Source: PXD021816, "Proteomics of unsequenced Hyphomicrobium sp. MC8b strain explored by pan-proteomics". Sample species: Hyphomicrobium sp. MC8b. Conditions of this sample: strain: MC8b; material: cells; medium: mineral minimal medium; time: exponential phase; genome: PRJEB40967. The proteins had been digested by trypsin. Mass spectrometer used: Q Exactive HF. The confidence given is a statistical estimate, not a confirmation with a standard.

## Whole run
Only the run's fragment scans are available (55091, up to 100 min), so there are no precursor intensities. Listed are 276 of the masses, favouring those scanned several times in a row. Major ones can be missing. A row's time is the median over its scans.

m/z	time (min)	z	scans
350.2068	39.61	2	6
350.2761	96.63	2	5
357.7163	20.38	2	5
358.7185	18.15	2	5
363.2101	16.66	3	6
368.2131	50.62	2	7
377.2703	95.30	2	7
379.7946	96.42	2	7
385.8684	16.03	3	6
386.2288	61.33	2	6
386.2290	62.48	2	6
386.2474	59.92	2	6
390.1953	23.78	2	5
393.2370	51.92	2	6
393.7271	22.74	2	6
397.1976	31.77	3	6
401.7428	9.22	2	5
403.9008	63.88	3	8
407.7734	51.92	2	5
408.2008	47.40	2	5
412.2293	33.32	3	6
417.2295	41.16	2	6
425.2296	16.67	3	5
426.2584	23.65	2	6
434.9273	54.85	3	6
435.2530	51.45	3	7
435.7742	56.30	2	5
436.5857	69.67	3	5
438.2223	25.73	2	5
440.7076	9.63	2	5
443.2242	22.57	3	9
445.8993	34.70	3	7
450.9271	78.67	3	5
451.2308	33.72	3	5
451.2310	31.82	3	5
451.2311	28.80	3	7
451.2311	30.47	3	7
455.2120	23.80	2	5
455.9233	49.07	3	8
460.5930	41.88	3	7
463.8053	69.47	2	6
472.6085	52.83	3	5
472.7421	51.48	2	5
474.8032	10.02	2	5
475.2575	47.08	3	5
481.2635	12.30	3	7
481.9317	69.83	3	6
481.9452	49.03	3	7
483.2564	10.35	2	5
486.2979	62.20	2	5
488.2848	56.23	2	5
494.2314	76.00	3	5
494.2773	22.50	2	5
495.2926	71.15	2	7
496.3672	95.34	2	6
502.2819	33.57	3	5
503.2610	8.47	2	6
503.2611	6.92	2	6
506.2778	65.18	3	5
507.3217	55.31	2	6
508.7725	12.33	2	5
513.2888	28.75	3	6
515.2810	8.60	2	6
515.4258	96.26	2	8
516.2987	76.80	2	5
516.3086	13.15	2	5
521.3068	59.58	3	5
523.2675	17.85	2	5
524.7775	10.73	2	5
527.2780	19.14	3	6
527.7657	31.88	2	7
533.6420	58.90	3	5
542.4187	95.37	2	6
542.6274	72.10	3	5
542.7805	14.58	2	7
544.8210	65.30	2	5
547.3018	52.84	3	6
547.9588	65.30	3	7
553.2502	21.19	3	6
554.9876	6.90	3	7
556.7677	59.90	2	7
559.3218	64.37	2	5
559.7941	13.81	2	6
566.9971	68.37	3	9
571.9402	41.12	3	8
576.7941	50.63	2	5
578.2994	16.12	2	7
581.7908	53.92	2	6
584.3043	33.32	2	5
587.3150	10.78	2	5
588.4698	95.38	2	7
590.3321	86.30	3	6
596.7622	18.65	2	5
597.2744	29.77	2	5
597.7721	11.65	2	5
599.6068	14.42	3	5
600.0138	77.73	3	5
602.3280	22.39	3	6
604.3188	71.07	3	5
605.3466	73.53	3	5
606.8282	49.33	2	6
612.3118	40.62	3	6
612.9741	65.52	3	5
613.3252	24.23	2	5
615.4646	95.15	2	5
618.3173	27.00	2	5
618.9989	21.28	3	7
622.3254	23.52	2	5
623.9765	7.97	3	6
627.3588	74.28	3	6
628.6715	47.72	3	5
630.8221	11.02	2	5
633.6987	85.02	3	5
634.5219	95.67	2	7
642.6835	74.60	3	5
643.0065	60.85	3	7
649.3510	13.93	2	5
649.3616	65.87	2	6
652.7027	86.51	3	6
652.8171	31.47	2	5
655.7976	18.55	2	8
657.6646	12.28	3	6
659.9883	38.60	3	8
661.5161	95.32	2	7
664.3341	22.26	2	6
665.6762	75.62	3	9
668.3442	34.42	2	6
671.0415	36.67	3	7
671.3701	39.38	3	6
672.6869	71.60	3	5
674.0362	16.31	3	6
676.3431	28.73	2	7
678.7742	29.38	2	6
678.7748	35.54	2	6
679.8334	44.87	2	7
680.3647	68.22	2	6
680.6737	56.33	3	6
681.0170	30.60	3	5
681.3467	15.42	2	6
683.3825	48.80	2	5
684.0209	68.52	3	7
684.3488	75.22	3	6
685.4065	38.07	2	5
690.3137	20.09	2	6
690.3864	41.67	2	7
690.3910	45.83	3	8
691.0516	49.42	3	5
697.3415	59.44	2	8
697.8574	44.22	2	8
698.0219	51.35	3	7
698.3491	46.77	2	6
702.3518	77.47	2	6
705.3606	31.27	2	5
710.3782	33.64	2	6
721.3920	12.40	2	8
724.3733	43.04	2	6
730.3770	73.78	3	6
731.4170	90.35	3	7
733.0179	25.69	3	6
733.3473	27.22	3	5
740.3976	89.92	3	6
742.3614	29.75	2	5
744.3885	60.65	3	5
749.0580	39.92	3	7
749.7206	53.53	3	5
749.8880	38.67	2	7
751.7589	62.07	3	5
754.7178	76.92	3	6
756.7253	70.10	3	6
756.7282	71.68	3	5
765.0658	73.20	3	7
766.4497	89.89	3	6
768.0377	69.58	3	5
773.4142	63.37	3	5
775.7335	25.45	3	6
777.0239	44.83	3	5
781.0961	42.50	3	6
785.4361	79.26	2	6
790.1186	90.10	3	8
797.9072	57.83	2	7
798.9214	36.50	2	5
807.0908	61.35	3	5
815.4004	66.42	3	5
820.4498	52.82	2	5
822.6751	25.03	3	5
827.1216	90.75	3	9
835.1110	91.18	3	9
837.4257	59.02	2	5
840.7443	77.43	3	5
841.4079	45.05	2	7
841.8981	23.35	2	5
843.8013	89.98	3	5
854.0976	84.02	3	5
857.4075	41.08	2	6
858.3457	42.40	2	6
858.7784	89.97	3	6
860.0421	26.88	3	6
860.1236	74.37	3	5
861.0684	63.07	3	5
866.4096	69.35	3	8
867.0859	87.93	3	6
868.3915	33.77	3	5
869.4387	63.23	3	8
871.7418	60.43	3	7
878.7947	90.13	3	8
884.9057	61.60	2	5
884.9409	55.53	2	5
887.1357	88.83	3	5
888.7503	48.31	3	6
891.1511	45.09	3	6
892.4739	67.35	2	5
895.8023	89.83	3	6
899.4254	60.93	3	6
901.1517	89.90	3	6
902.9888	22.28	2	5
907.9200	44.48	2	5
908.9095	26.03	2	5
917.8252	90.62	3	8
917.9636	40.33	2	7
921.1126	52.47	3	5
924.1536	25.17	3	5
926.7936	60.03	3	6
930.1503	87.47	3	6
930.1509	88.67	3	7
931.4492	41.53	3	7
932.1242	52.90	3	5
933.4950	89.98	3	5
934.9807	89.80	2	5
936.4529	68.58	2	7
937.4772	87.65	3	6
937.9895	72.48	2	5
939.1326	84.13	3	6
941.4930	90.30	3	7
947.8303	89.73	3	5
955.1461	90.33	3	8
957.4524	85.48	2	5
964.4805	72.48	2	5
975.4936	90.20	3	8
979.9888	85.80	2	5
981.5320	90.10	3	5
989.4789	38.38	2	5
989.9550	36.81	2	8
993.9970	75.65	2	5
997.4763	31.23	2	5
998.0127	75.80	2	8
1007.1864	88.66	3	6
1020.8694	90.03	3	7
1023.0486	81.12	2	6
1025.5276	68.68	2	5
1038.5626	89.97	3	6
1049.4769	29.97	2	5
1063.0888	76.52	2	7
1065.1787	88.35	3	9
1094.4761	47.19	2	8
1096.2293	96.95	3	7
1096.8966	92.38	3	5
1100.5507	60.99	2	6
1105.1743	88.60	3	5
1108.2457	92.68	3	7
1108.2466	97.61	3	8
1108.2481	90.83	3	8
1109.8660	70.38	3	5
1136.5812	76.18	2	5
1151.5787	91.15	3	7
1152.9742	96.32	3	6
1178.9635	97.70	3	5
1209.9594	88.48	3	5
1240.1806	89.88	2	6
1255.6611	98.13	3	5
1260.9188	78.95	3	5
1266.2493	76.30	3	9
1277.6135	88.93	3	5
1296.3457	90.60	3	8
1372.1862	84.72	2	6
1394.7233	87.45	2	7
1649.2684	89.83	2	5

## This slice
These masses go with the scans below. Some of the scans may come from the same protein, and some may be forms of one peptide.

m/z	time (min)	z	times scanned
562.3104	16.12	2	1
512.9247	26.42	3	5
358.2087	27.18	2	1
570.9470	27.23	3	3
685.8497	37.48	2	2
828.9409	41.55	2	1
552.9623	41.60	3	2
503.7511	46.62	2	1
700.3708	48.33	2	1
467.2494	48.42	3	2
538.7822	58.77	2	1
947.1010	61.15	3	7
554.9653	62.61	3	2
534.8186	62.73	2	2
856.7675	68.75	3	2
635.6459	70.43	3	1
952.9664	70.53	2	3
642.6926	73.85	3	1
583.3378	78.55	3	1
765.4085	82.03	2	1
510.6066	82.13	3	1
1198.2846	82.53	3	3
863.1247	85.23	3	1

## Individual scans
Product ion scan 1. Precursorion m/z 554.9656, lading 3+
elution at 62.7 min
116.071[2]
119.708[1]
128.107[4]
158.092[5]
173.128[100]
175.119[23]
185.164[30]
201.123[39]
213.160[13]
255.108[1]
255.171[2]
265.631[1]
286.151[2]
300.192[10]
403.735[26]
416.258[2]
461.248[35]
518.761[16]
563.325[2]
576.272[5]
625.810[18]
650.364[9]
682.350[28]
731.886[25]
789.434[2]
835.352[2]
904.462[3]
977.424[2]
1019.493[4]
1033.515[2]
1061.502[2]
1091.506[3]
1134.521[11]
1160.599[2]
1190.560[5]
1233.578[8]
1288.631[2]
Ions assigned: 173.128 [a2], 201.123 [b2], 461.248 [y7 2+], 185.164 [internal LV-CO], 682.350 [y11 2+], 403.735 [y6 2+], 731.886 [y12 2+], 175.119 [y1], 625.810 [y10 2+], 518.761 [y8 2+], 213.160 [internal LV], 1134.521 [y9-NH3], 300.192 [b3], 650.364 [y5], 1233.578 [y10-NH3], 158.092 [y1-NH3], 576.272 [y9 2+], 1019.493 [y8-NH3], 904.462 [y7-NH3], 789.434 [y6-NH3], 286.151 [y2-NH3], 416.258 [y3], 563.325 [y4]
ID: SLVIVDDDRSFLQR (high)

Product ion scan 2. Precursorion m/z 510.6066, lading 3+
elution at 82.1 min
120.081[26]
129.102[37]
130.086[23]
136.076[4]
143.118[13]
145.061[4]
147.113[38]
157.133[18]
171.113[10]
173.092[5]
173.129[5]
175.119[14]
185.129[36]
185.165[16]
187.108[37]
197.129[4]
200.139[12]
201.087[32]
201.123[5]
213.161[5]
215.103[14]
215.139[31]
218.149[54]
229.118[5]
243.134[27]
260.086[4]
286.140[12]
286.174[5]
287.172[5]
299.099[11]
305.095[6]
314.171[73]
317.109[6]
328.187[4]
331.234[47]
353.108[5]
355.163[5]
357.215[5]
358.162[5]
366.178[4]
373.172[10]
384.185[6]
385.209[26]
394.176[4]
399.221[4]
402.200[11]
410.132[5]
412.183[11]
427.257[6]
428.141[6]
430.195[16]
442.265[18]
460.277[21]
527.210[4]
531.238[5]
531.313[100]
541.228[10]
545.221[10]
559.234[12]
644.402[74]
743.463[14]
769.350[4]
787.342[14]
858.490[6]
Ions assigned: 531.313 [y5], 644.402 [y6], 314.171 [internal IAE], 218.149 [y2], 331.234 [y3], 147.113 [y1], 129.102 [y1-H2O], 187.108 [internal DV-CO], 185.129 [internal IA], 201.087 [internal AE], 215.139 [a2], 243.134 [b2], 385.209 [internal GLDV], 130.086 [y1-NH3], 460.277 [y4], 442.265 [y4-H2O], 157.133 [internal IA-CO], 185.165 [internal VI-CO], 743.463 [y7], 787.342 [b8], 215.103 [internal DV], 143.118 [internal GL-CO], 286.140 [internal GLD], 559.234 [b6], 200.139 [y2-H2O], 373.172 [internal SGLD], 541.228 [b6-H2O], 171.113 [internal GL], 858.490 [y8], 317.109 [internal DGSG], 427.257 [internal IAEL], 201.123 [y2-NH3], 229.118 [internal LD], 173.092 [internal AE-CO], 358.162 [b3], 531.238 [a6], 213.161 [internal VI], 328.187 [internal LDV], 260.086 [internal DGS], 399.221 [internal DVIA], 145.061 [internal GS]
ID: LEDGSGLDVIAELAK (high)

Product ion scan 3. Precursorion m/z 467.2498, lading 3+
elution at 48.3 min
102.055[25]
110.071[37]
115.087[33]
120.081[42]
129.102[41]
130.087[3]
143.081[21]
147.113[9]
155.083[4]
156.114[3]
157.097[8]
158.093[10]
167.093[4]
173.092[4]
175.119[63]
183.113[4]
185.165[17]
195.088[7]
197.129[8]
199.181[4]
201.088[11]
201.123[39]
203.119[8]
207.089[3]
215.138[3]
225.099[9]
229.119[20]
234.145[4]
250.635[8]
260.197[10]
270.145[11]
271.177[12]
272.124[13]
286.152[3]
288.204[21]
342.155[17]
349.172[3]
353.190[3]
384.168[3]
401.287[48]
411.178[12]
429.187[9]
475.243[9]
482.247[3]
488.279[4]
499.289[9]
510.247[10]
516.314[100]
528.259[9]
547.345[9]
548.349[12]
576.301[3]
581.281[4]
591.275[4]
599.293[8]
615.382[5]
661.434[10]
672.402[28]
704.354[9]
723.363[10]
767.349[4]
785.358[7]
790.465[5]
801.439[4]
Ions assigned: 516.314 [y4], 175.119 [y1], 401.287 [y3], 120.081 [imm. F], 129.102 [internal GV-CO], 201.123 [internal DL-CO], 110.071 [imm. H], 672.402 [y6], 102.055 [imm. E], 288.204 [y2], 229.119 [internal DL], 342.155 [b3], 272.124 [internal GVD], 271.177 [y2-NH3], 411.178 [b4-H2O], 201.088 [internal AE], 158.093 [y1-NH3], 510.247 [b5-H2O], 528.259 [b5], 429.187 [b4], 499.289 [y4-NH3], 225.099 [internal HS], 157.097 [internal GV], 599.293 [b6], 195.088 [internal GH], 785.358 [b8], 615.382 [y5], 173.092 [internal AE-CO], 767.349 [b8-H2O], 581.281 [b6-H2O], 167.093 [internal GH-CO], 801.439 [y7], 207.089 [internal HS-H2O]
ID: FGHSVAEGVDLIR (high)

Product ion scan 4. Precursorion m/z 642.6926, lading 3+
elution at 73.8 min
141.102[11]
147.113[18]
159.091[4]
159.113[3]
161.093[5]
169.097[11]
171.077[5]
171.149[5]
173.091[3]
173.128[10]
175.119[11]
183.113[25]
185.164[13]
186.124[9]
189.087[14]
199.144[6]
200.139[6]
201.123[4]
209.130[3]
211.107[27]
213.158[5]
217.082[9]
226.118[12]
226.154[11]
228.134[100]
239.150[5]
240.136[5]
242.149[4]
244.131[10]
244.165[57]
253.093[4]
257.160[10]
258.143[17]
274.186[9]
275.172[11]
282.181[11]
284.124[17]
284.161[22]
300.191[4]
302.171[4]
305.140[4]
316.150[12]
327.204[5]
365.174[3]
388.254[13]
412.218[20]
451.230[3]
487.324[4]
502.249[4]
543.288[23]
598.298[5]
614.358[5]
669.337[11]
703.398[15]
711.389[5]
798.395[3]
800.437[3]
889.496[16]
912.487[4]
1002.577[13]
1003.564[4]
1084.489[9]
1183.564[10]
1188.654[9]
Ions assigned: 228.134 [b2], 244.165 [y4 2+], 211.107 [b2-NH3], 183.113 [internal LS-H2O], 412.218 [internal PADK], 147.113 [y1], 284.124 [internal PAD], 258.143 [y2-NH3], 889.496 [y8], 703.398 [y6], 189.087 [internal SE-CO], 1002.577 [y9], 185.164 [internal VI-CO], 388.254 [y3], 316.150 [internal VSE], 141.102 [internal PA-CO], 169.097 [internal PA], 275.172 [y2], 282.181 [internal LSV-H2O], 244.131 [internal DK], 257.160 [y2-H2O], 173.128 [internal LS-CO], 1188.654 [y10], 217.082 [internal SE], 200.139 [a2], 598.298 [internal PADKW], 213.158 [internal VI], 327.204 [b3], 201.123 [internal LS], 242.149 [internal IQ], 487.324 [y4], 159.091 [imm. W], 300.191 [internal LSV], 800.437 [y14 2+]
ID: LNVPADKWLSVSEVIQK (high)

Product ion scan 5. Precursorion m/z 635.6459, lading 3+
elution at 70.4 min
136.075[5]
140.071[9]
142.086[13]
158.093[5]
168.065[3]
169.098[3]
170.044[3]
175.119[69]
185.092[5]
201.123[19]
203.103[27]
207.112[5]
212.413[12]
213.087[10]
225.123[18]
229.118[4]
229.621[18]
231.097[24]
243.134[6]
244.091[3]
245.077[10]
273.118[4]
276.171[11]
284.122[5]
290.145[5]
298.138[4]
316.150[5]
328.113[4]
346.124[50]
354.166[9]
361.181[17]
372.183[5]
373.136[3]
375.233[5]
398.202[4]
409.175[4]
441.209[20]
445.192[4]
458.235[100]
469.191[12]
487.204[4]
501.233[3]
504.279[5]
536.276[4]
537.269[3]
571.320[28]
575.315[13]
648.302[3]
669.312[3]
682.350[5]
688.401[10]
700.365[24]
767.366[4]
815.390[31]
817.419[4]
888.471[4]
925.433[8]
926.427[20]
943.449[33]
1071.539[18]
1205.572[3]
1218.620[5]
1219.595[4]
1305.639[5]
Ions assigned: 458.235 [y4], 175.119 [y1], 346.124 [internal TED], 943.449 [y8], 815.390 [y7], 571.320 [y5], 203.103 [internal TE-CO], 700.365 [y6], 231.097 [internal TE], 926.427 [y8-NH3], 441.209 [y4-NH3], 201.123 [internal LS], 1071.539 [y9], 225.123 [b2-H2O], 229.621 [y4 2+], 361.181 [y3], 142.086 [b1], 469.191 [b4-H2O], 276.171 [internal FK], 245.077 [internal ED], 213.087 [internal TE-H2O], 354.166 [b3-H2O], 925.433 [y8-H2O], 243.134 [b2], 1218.620 [y10], 1305.639 [y11], 316.150 [internal DLS], 682.350 [y6-H2O], 284.122 [internal PAD], 372.183 [b3], 158.093 [y1-NH3], 290.145 [y2], 536.276 [y9 2+], 273.118 [y2-NH3], 298.138 [internal DLS-H2O], 487.204 [b4], 229.118 [internal DL], 328.113 [internal TED-H2O], 445.192 [internal EDLS], 501.233 [internal KQDE], 169.098 [internal PA], 373.136 [internal QDE], 537.269 [b9-NH3 2+], 1205.572 [b10], 669.312 [b6-H2O], 244.091 [internal QD]
ID: (+42.01)-VTEDLSFKQDELPADR (high)

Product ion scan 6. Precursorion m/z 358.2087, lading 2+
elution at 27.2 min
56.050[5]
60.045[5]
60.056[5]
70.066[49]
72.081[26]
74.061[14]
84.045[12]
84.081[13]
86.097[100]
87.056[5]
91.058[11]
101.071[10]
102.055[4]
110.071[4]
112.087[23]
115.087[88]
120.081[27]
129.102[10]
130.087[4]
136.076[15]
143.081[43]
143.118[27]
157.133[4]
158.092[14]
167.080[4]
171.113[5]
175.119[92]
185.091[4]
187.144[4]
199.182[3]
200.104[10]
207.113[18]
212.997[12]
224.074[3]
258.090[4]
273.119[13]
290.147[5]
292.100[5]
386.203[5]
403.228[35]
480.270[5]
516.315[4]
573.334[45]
Ions assigned: 86.097 [imm. L/I], 175.119 [y1], 115.087 [a2], 573.334 [y5], 143.081 [b2], 403.228 [y3], 143.118 [internal GL-CO], 112.087 [imm. R-NH3], 158.092 [y1-NH3], 273.119 [y2-NH3], 200.104 [b3], 171.113 [internal GL], 290.147 [y2], 386.203 [y3-NH3], 516.315 [y4]
ID: AAGLLDR (high)

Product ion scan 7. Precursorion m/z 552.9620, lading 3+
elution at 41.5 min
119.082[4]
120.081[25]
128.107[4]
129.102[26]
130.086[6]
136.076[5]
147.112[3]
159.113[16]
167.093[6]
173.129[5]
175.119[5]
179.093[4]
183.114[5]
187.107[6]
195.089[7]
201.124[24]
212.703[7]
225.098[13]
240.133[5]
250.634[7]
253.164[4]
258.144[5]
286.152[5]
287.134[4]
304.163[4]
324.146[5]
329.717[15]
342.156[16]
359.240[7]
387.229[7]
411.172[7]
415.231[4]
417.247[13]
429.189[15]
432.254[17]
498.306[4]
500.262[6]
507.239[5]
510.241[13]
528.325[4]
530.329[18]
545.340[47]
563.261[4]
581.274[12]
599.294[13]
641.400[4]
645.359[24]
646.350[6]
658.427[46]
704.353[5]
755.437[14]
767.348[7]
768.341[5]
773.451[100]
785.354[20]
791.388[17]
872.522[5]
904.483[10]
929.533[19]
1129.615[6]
Relative to scan 3, the neutral mass is about 257.14 Da heavier. Recurring here: that scan's b3, b4, b6 and b8. Shifted by that mass: scan 3's y1 to 432.254 (y3 here), y2 to 545.340 (y4 here), y3 to 658.427 (y5 here), y4 to 773.451 (y6 here), y5 to 872.522 (y7 here).
Ions assigned: 773.451 [y6], 545.340 [y4], 658.427 [y5], 129.102 [y1-H2O], 120.081 [imm. F], 785.354 [b8], 929.533 [y8], 432.254 [y3], 342.156 [b3], 159.113 [internal SV-CO], 329.717 [y5 2+], 429.189 [b4], 755.437 [y6-H2O], 225.098 [internal HS], 510.241 [b5-H2O], 599.294 [b6], 581.274 [b6-H2O], 411.172 [b4-H2O], 767.348 [b8-H2O], 387.229 [y6 2+], 195.089 [internal GH], 167.093 [internal GH-CO], 1129.615 [y10], 187.107 [internal SV], 130.086 [y1-NH3], 872.522 [y7], 286.152 [internal RE], 324.146 [b3-H2O], 258.144 [y2-H2O], 415.231 [y3-NH3], 641.400 [y5-NH3], 498.306 [internal DLIR], 147.112 [y1]
ID: FGHSVAEGVDLIREK (high)

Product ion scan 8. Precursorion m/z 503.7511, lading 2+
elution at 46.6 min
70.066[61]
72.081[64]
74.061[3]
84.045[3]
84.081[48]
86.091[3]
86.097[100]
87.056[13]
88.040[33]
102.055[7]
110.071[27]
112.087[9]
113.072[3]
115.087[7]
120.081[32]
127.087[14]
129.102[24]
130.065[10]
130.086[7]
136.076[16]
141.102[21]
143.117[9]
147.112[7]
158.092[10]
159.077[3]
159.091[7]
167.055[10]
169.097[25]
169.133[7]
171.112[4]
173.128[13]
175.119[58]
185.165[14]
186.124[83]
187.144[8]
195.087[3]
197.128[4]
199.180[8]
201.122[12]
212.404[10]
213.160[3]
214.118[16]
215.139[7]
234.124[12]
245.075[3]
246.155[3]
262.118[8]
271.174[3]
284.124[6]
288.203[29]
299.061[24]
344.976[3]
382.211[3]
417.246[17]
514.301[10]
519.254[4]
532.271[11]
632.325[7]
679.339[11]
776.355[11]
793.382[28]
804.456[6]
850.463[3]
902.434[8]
Ions assigned: 86.097 [imm. L/I], 186.124 [a2], 72.081 [imm. V], 175.119 [y1], 88.040 [imm. D], 120.081 [imm. F], 288.203 [y2], 793.382 [y6], 417.246 [y3], 214.118 [b2], 87.056 [a1], 234.124 [internal NF-CO], 776.355 [y6-NH3], 679.339 [y5], 532.271 [y4], 158.092 [y1-NH3], 112.087 [imm. R-NH3], 262.118 [internal NF], 102.055 [imm. E], 84.045 [imm. E-H2O], 271.174 [y2-NH3], 245.075 [internal DE]
ID: NVNFDELR (high)

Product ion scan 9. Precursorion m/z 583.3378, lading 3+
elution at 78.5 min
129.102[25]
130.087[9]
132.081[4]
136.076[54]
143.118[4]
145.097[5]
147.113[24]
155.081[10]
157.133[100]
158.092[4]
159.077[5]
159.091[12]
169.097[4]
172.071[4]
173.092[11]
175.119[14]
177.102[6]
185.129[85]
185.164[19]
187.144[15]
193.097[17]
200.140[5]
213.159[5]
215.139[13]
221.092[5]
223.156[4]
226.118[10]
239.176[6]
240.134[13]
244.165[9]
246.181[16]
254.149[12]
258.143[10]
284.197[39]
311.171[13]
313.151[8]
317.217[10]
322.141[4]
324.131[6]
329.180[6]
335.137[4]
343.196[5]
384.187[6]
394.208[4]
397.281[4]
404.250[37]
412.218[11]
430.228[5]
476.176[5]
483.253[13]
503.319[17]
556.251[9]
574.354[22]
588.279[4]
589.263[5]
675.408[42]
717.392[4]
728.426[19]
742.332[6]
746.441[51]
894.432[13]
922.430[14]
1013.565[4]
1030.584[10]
Ions assigned: 157.133 [a2], 185.129 [b2], 136.076 [imm. Y], 746.441 [y8], 675.408 [y7], 284.197 [b3], 404.250 [y4], 129.102 [y1-H2O], 147.113 [y1], 574.354 [y6], 728.426 [y8-H2O], 185.164 [internal IV-CO], 503.319 [y5], 193.097 [internal GY-CO], 246.181 [y2], 187.144 [internal LT-CO], 215.139 [internal LT], 240.134 [internal AVS-H2O], 173.092 [internal AT], 1030.584 [y11], 317.217 [y3], 258.143 [internal AVS], 155.081 [internal AT-H2O], 130.087 [y1-NH3], 329.180 [internal AVSA], 159.077 [internal TG], 213.159 [internal IV], 145.097 [internal AT-CO], 343.196 [internal ATAV], 221.092 [internal GY], 172.071 [internal GN], 1013.565 [y11-NH3], 335.137 [internal YGN], 322.141 [internal TGY], 397.281 [b4]
ID: AIVLTGYGNIATAVSAVK (high)

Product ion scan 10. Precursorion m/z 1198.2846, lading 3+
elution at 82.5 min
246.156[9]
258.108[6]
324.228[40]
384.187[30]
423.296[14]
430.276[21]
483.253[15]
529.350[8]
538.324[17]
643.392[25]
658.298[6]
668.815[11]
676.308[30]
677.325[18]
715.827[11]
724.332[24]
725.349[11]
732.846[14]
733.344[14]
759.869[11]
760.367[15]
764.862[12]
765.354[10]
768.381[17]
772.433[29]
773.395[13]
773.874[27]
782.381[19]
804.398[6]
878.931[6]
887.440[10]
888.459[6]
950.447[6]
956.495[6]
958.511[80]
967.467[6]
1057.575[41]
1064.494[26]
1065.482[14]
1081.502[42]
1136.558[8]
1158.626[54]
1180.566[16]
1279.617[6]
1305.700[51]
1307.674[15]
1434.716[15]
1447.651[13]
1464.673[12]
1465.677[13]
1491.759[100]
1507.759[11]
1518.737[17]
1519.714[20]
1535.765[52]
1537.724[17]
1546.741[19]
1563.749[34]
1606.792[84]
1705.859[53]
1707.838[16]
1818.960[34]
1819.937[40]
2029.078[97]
Ions assigned: 958.511 [y17-NH3 2+], 1535.765 [a13], 1081.502 [b8], 324.228 [internal PIL], 1819.937 [y16], 1563.749 [b13], 384.187 [internal PTGQ], 676.308 [b5], 773.874 [b13-NH3 2+], 724.332 [b12-NH3 2+], 430.276 [y4], 782.381 [b13 2+], 1546.741 [b13-NH3], 483.253 [internal PTGQV], 733.344 [b12 2+ iso1], 423.296 [internal VPIL], 732.846 [b12 2+], 1447.651 [b12-NH3], 1465.677 [b12 iso1], 1464.673 [b12], 668.815 [b11 2+], 887.440 [b15 2+], 246.156 [y2], 529.350 [y5], 1279.617 [b10], 258.108 [b2], 967.467 [b7], 950.447 [b7-NH3], 658.298 [b5-H2O], 878.931 [b15-NH3 2+], 804.398 [b6]
ID: QEFRDKYNPTGQVPILVD(+14.02)GE(+14.02)FTVWESVAIAR (very low); or QEFRDKYNPTGQVPILVD(+14.02)GEFTVWE(+14.02)SVAIAR (very low); or QEFRDKYNPTGQVPILVDGE(+14.02)FTVWE(+14.02)SVAIAR (very low)

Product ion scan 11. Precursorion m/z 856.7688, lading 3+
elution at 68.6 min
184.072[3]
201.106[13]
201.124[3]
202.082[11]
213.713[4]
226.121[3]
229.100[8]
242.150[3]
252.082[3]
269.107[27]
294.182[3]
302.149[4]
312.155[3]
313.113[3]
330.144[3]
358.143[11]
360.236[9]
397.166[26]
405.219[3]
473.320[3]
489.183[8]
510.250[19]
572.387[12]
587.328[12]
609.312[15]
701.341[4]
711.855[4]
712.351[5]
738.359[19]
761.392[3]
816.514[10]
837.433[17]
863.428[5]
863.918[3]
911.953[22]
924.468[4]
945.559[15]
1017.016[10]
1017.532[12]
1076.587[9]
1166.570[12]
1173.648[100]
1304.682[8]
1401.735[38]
Ions assigned: nothing assigned
ID: no peptide assigned

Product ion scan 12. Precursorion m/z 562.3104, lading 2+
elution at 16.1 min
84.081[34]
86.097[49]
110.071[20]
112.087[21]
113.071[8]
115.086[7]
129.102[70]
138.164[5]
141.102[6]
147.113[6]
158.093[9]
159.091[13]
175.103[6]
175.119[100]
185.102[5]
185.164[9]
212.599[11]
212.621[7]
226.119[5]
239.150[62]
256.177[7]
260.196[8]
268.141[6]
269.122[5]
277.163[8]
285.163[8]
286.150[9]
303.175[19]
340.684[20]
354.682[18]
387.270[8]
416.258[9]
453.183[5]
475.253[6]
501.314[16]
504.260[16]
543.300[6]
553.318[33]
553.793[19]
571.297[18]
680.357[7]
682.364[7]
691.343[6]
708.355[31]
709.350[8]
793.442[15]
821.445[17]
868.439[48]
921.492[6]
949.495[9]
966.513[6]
Ions assigned: 175.119 [y1], 239.150 [b2-NH3], 86.097 [imm. L/I], 868.439 [y6], 553.318 [y4], 708.355 [b5], 112.087 [imm. R-NH3], 110.071 [imm. H], 303.175 [y2], 553.793 [precursor-NH3 2+], 354.682 [b5 2+], 571.297 [b4], 821.445 [b6], 504.260 [y7-NH3 2+], 793.442 [a6], 159.091 [imm. W], 949.495 [b7], 416.258 [y3], 286.150 [b4 2+], 158.093 [y1-NH3], 277.163 [y4 2+], 256.177 [b2], 682.364 [y5], 680.357 [a5], 475.253 [b7 2+], 691.343 [b5-NH3], 543.300 [a4]
ID: VRWEHIQR (high)

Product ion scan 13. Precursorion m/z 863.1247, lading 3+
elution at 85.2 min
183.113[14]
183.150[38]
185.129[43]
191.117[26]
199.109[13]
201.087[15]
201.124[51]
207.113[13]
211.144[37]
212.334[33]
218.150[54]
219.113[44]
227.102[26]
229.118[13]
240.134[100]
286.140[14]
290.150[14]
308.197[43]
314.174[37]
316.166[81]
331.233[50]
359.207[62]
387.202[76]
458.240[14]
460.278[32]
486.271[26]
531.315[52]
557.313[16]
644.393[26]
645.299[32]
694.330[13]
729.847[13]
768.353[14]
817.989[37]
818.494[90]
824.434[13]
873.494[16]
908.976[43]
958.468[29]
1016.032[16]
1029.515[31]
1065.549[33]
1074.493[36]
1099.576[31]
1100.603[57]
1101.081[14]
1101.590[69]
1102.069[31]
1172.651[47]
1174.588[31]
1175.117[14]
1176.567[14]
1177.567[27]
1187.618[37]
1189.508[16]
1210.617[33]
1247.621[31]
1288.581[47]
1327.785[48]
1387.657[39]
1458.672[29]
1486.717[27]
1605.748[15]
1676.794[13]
Compared with scan 2, the neutral mass is about 1057.55 Da heavier. The peaks in common include that scan's y2, y3, y4, y5 and y6.
Ions assigned: 240.134 [b3], 316.166 [internal PAF], 387.202 [b4], 359.207 [a4], 218.150 [y2], 531.315 [y5], 201.124 [y2-NH3], 331.233 [y3], 1172.651 [y12], 908.976 [y17 2+], 1065.549 [y20 2+], 460.278 [y4], 486.271 [internal PAFAV], 644.393 [y6], 1016.032 [y19 2+], 557.313 [b6], 290.150 [internal AFA], 286.140 [internal GLD], 1101.081 [y21 2+], 458.240 [b5]
ID: APAFAVVDMRLEDGSGLDVIAELAK (fairly high)

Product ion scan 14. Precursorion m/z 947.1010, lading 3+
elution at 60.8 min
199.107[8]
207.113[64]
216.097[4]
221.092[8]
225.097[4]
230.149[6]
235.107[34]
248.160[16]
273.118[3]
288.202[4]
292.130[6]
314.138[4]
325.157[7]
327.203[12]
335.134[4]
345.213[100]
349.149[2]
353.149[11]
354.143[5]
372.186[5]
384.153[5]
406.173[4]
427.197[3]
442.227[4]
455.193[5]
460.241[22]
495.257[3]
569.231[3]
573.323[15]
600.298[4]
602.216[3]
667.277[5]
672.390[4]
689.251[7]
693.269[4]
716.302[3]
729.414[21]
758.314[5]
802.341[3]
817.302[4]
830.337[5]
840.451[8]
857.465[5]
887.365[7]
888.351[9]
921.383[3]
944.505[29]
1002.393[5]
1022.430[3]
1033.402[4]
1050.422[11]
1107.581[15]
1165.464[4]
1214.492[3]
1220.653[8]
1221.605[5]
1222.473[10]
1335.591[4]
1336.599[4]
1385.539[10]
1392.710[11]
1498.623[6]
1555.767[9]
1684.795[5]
Ions assigned: nothing assigned
ID: not identified

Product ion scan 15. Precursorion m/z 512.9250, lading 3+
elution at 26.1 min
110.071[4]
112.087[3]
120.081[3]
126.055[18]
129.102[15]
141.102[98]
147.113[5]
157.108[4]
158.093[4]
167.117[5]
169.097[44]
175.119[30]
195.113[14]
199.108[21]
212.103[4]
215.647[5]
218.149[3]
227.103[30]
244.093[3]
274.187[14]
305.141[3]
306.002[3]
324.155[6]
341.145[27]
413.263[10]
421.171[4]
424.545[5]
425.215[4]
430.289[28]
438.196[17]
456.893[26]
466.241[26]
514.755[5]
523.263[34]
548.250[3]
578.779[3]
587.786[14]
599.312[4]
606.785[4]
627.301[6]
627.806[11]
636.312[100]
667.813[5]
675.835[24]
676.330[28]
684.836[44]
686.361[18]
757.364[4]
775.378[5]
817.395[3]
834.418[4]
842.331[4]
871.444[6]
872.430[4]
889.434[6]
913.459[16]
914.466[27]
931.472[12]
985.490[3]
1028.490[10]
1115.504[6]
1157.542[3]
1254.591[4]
Ions assigned: 636.312 [y11 2+], 141.102 [a2], 169.097 [b2], 684.836 [y12 2+], 523.263 [y9 2+], 227.103 [internal PE], 175.119 [y1], 430.289 [y3], 676.330 [y12-NH3 2+], 341.145 [internal PEN], 466.241 [y8 2+], 456.893 [y12 3+], 675.835 [y12-H2O 2+], 199.108 [internal PE-CO], 686.361 [y6-NH3], 438.196 [internal PPEN], 913.459 [y8-H2O], 274.187 [y2], 195.113 [internal PP], 587.786 [y10 2+], 931.472 [y8], 627.806 [y11-NH3 2+], 1028.490 [y9-NH3], 413.263 [y3-NH3], 627.301 [y11-H2O 2+], 324.155 [internal PPE], 514.755 [y9-NH3 2+], 215.647 [y3 2+], 167.117 [internal PP-CO], 424.545 [y11 3+], 1254.591 [y11-NH3], 158.093 [y1-NH3], 157.108 [y1-H2O], 212.103 [internal NP], 834.418 [y7], 112.087 [imm. R-NH3], 817.395 [y7-NH3], 1157.542 [y10-NH3], 578.779 [y10-H2O 2+], 244.093 [internal EN]
ID: APPPENPMSADRVR (high)

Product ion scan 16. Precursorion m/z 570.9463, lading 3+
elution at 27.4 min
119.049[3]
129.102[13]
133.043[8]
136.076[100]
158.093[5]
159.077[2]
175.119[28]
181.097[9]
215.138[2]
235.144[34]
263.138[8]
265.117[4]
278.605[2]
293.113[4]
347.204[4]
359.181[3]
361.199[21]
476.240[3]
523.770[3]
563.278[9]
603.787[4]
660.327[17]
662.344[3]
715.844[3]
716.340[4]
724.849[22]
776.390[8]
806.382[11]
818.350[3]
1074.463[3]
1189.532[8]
Ions assigned: 136.076 [imm. Y], 235.144 [a2], 175.119 [y1], 724.849 [y12 2+], 660.327 [y11 2+], 806.382 [y13 2+], 563.278 [y5], 776.390 [y7], 133.043 [imm. C(cam)], 263.138 [b2], 1189.532 [y10-NH3], 158.093 [y1-NH3], 265.117 [internal YE-CO], 347.204 [y3], 293.113 [internal YE], 716.340 [y12-NH3 2+], 603.787 [y10 2+], 715.844 [y12-H2O 2+], 662.344 [y6], 523.770 [y9 2+]
ID: VYELC(+57.02)NRNVSETAR (high)

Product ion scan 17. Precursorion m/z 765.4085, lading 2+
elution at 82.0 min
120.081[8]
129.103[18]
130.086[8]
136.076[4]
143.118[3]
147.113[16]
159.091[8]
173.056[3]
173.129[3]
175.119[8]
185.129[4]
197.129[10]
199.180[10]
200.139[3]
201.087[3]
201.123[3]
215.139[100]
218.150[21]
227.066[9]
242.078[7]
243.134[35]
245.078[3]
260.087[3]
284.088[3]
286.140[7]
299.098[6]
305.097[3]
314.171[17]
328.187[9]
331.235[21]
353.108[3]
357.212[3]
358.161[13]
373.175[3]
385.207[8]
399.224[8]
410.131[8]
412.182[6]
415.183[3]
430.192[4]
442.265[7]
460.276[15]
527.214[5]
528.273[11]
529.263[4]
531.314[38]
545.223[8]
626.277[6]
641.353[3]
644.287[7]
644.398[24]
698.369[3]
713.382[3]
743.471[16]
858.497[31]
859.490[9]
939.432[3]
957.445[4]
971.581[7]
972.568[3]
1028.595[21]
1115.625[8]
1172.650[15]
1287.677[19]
Same neutral mass as scan 2, in a different charge state and at about the same time. Recurring here: scan 2's y1, y2, y3, y4, y5, y6, y7 and y8.
Ions assigned: 215.139 [a2], 531.314 [y5], 243.134 [b2], 858.497 [y8], 644.398 [y6], 331.235 [y3], 1028.595 [y10], 218.150 [y2], 1287.677 [y13], 129.103 [y1-H2O], 314.171 [internal IAE], 147.113 [y1], 743.471 [y7], 1172.650 [y12], 460.276 [y4], 358.161 [b3], 227.066 [internal ED-H2O], 328.187 [internal LDV], 385.207 [internal GLDV], 1115.625 [y11], 399.224 [internal DVIA], 130.086 [y1-NH3], 971.581 [y9], 286.140 [internal GLD], 442.265 [y4-H2O], 242.078 [internal DGS-H2O], 185.129 [internal IA], 415.183 [b4], 201.087 [internal AE], 200.139 [y2-H2O], 201.123 [y2-NH3], 173.056 [internal DG], 260.087 [internal DGS], 245.078 [internal ED], 373.175 [internal SGLD]
ID: LEDGSGLDVIAELAK (high)

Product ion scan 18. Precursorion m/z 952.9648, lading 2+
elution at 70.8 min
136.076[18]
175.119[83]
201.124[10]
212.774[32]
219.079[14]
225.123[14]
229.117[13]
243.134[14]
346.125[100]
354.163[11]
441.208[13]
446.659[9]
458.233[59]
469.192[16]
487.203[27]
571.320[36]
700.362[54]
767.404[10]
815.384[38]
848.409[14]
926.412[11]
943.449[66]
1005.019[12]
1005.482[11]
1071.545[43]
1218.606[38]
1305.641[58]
The same neutral mass as scan 5, in a different charge state and at about the same time. Recurring here: that scan's y4, y5, y6, y7, y8, y9, y10 and y11.
Ions assigned: 346.125 [internal TED], 175.119 [y1], 943.449 [y8], 458.233 [y4], 1305.641 [y11], 700.362 [y6], 1071.545 [y9], 1218.606 [y10], 815.384 [y7], 571.320 [y5], 487.203 [b4], 469.192 [b4-H2O], 225.123 [b2-H2O], 243.134 [b2], 229.117 [internal DL], 441.208 [y4-NH3], 926.412 [y8-NH3], 354.163 [b3-H2O], 201.124 [internal LS]
ID: (+42.01)-VTEDLSFKQDELPADR (high)

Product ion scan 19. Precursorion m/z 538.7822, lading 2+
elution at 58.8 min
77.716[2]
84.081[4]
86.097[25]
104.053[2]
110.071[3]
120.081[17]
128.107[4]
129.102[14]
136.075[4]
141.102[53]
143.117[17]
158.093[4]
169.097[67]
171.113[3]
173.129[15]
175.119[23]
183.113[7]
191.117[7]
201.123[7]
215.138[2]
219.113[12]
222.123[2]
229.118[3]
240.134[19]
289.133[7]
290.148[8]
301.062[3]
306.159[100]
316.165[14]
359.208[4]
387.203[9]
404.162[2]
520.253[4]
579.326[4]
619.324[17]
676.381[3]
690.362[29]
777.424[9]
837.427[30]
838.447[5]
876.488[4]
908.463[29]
Ions assigned: 306.159 [y2], 169.097 [b2], 141.102 [a2], 837.427 [y7], 908.463 [y8], 690.362 [y6], 175.119 [y1], 240.134 [b3], 619.324 [y5], 120.081 [imm. F], 143.117 [internal AV-CO], 316.165 [internal PAF], 219.113 [internal AF], 387.203 [b4], 290.148 [internal AFA], 289.133 [y2-NH3], 191.117 [internal AF-CO], 520.253 [y4], 359.208 [a4], 158.093 [y1-NH3], 171.113 [internal AV], 222.123 [b3-H2O], 404.162 [y3-NH3], 104.053 [imm. M]
ID: APAFAVVDMR (high)

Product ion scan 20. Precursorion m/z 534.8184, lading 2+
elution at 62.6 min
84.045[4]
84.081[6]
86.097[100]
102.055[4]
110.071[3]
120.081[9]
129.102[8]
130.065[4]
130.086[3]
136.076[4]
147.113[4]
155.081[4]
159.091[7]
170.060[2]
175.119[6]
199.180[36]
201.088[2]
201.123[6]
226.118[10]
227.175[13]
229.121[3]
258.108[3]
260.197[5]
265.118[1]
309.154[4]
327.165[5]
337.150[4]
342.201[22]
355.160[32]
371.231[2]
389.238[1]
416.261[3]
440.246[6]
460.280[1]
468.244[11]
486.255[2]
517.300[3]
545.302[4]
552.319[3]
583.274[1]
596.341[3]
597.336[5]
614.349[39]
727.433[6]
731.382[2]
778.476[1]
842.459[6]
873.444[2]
Ions assigned: nothing assigned
ID: no confident match

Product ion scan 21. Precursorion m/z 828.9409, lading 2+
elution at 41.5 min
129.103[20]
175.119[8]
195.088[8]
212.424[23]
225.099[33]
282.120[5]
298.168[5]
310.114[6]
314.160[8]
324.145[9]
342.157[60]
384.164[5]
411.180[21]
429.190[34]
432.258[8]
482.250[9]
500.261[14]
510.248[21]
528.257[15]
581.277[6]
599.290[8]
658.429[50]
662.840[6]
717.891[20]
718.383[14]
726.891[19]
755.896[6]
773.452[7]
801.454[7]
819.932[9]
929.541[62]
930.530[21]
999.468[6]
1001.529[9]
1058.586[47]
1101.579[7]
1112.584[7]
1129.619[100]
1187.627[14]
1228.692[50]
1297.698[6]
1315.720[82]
Same neutral mass as scan 7, at another charge and at about the same time. Shared peaks include that scan's b3, b4, b6, y3, y5, y6, y8 and y10.
Ions assigned: 1129.619 [y10], 1315.720 [y12], 929.541 [y8], 342.157 [b3], 658.429 [y5], 1228.692 [y11], 1058.586 [y9], 429.190 [b4], 225.099 [internal HS], 510.248 [b5-H2O], 411.180 [b4-H2O], 129.103 [y1-H2O], 717.891 [y13-H2O 2+], 726.891 [y13 2+], 528.257 [b5], 500.261 [a5], 718.383 [y13-NH3 2+], 819.932 [precursor-H2O 2+], 324.145 [b3-H2O], 195.088 [internal GH], 432.258 [y3], 314.160 [a3], 599.290 [b6], 773.452 [y6], 1112.584 [y10-NH3], 755.896 [b14 2+], 1297.698 [y12-H2O], 999.468 [b10], 581.277 [b6-H2O], 282.120 [internal GHS]
ID: FGHSVAEGVDLIREK (high)

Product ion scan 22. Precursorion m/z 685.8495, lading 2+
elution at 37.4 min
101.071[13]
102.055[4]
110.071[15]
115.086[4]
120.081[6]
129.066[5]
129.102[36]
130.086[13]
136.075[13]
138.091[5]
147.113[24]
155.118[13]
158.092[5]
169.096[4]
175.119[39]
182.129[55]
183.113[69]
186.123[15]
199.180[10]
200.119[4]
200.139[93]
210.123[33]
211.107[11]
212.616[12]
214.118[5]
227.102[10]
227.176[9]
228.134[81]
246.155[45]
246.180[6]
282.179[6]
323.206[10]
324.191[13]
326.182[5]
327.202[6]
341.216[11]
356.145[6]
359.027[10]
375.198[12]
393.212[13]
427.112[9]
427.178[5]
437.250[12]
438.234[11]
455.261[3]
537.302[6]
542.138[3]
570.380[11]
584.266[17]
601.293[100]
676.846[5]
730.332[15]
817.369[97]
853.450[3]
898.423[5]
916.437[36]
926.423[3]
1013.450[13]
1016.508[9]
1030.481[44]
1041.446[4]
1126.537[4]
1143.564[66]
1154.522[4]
Ions assigned: nothing assigned
ID: not identified

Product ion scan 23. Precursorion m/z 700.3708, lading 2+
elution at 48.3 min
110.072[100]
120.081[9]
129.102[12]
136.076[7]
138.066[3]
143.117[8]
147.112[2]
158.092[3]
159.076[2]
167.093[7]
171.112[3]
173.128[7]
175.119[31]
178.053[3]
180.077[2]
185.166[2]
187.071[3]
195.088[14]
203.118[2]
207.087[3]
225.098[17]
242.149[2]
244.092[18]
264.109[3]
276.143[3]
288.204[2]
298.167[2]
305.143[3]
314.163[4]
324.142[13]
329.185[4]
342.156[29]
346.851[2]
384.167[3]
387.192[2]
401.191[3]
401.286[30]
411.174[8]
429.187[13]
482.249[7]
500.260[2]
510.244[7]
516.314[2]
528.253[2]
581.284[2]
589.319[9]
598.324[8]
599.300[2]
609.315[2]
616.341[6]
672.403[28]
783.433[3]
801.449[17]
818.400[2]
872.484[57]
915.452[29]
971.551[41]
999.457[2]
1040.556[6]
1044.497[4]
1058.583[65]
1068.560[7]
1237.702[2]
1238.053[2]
Same neutral mass as scan 3, at another charge and at about the same time. Shared peaks include scan 3's b4, b5, y1, y2, y3, y4, y6 and y7.
Ions assigned: 110.072 [imm. H], 1058.583 [y10], 872.484 [y8], 971.551 [y9], 175.119 [y1], 401.286 [y3], 342.156 [b3], 672.403 [y6], 225.098 [internal HS], 801.449 [y7], 195.088 [internal GH], 429.187 [b4], 324.142 [b3-H2O], 589.319 [y11-H2O 2+], 120.081 [imm. F], 598.324 [y11 2+], 143.117 [internal VA-CO], 411.174 [b4-H2O], 510.244 [b5-H2O], 167.093 [internal GH-CO], 314.163 [a3], 187.071 [internal EG], 207.087 [internal HS-H2O], 783.433 [y7-H2O], 171.112 [internal VA], 158.092 [y1-NH3], 401.191 [a4], 159.076 [internal EG-CO], 999.457 [b10], 516.314 [y4], 528.253 [b5], 581.284 [b6-H2O], 500.260 [a5], 288.204 [y2]
ID: FGHSVAEGVDLIR (high)

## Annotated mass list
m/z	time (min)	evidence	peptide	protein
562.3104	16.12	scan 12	VRWEHIQR	Two-component system, response regulator RegA (A0A1I7MTG7)
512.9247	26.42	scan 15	APPPENPMSADRVR	Two-component system, response regulator RegA (A0A1I7MTG7)
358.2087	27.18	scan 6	AAGLLDR	-
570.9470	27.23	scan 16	VYELC(+57.02)NRNVSETAR	Two-component system, response regulator RegA (A0A1I7MTG7)
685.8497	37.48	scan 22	unknown	-
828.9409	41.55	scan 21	FGHSVAEGVDLIREK	Two-component system, response regulator RegA (A0A1I7MTG7)
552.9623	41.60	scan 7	FGHSVAEGVDLIREK	Two-component system, response regulator RegA (A0A1I7MTG7)
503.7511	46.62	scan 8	NVNFDELR	-
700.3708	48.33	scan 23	FGHSVAEGVDLIR	Two-component system, response regulator RegA (A0A1I7MTG7)
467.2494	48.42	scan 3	FGHSVAEGVDLIR	Two-component system, response regulator RegA (A0A1I7MTG7)
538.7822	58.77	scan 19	APAFAVVDMR	Two-component system, response regulator RegA (A0A1I7MTG7)
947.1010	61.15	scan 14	unknown	-
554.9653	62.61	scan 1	SLVIVDDDRSFLQR	Two-component system, response regulator RegA (A0A1I7MTG7)
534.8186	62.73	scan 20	unknown	-
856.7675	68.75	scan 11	unknown	-
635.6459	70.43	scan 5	(+42.01)-VTEDLSFKQDELPADR	Two-component system, response regulator RegA (A0A1I7MTG7)
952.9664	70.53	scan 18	(+42.01)-VTEDLSFKQDELPADR	Two-component system, response regulator RegA (A0A1I7MTG7)
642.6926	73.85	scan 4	LNVPADKWLSVSEVIQK	-
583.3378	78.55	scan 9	AIVLTGYGNIATAVSAVK	Two-component system, response regulator RegA (A0A1I7MTG7)
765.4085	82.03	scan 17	LEDGSGLDVIAELAK	Two-component system, response regulator RegA (A0A1I7MTG7)
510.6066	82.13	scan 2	LEDGSGLDVIAELAK	Two-component system, response regulator RegA (A0A1I7MTG7)
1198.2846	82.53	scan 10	QEFRDKYNPTGQVPILVD(+14.02)GE(+14.02)FTVWESVAIAR (only a guess)	-
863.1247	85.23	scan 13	APAFAVVDMRLEDGSGLDVIAELAK	Two-component system, response regulator RegA (A0A1I7MTG7)

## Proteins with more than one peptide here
- Scans 1, 2, 3, 5, 7, 9, 12, 13, 15, 16, 17, 18, 19, 21 and 23: 11 peptides of Two-component system, response regulator RegA (SAMN04488557_0031, A0A1I7MTG7, Hyphomicrobium facile). These scans cover residues 2-31, 45-84, 91-108 and 136-169 of its 188 residues.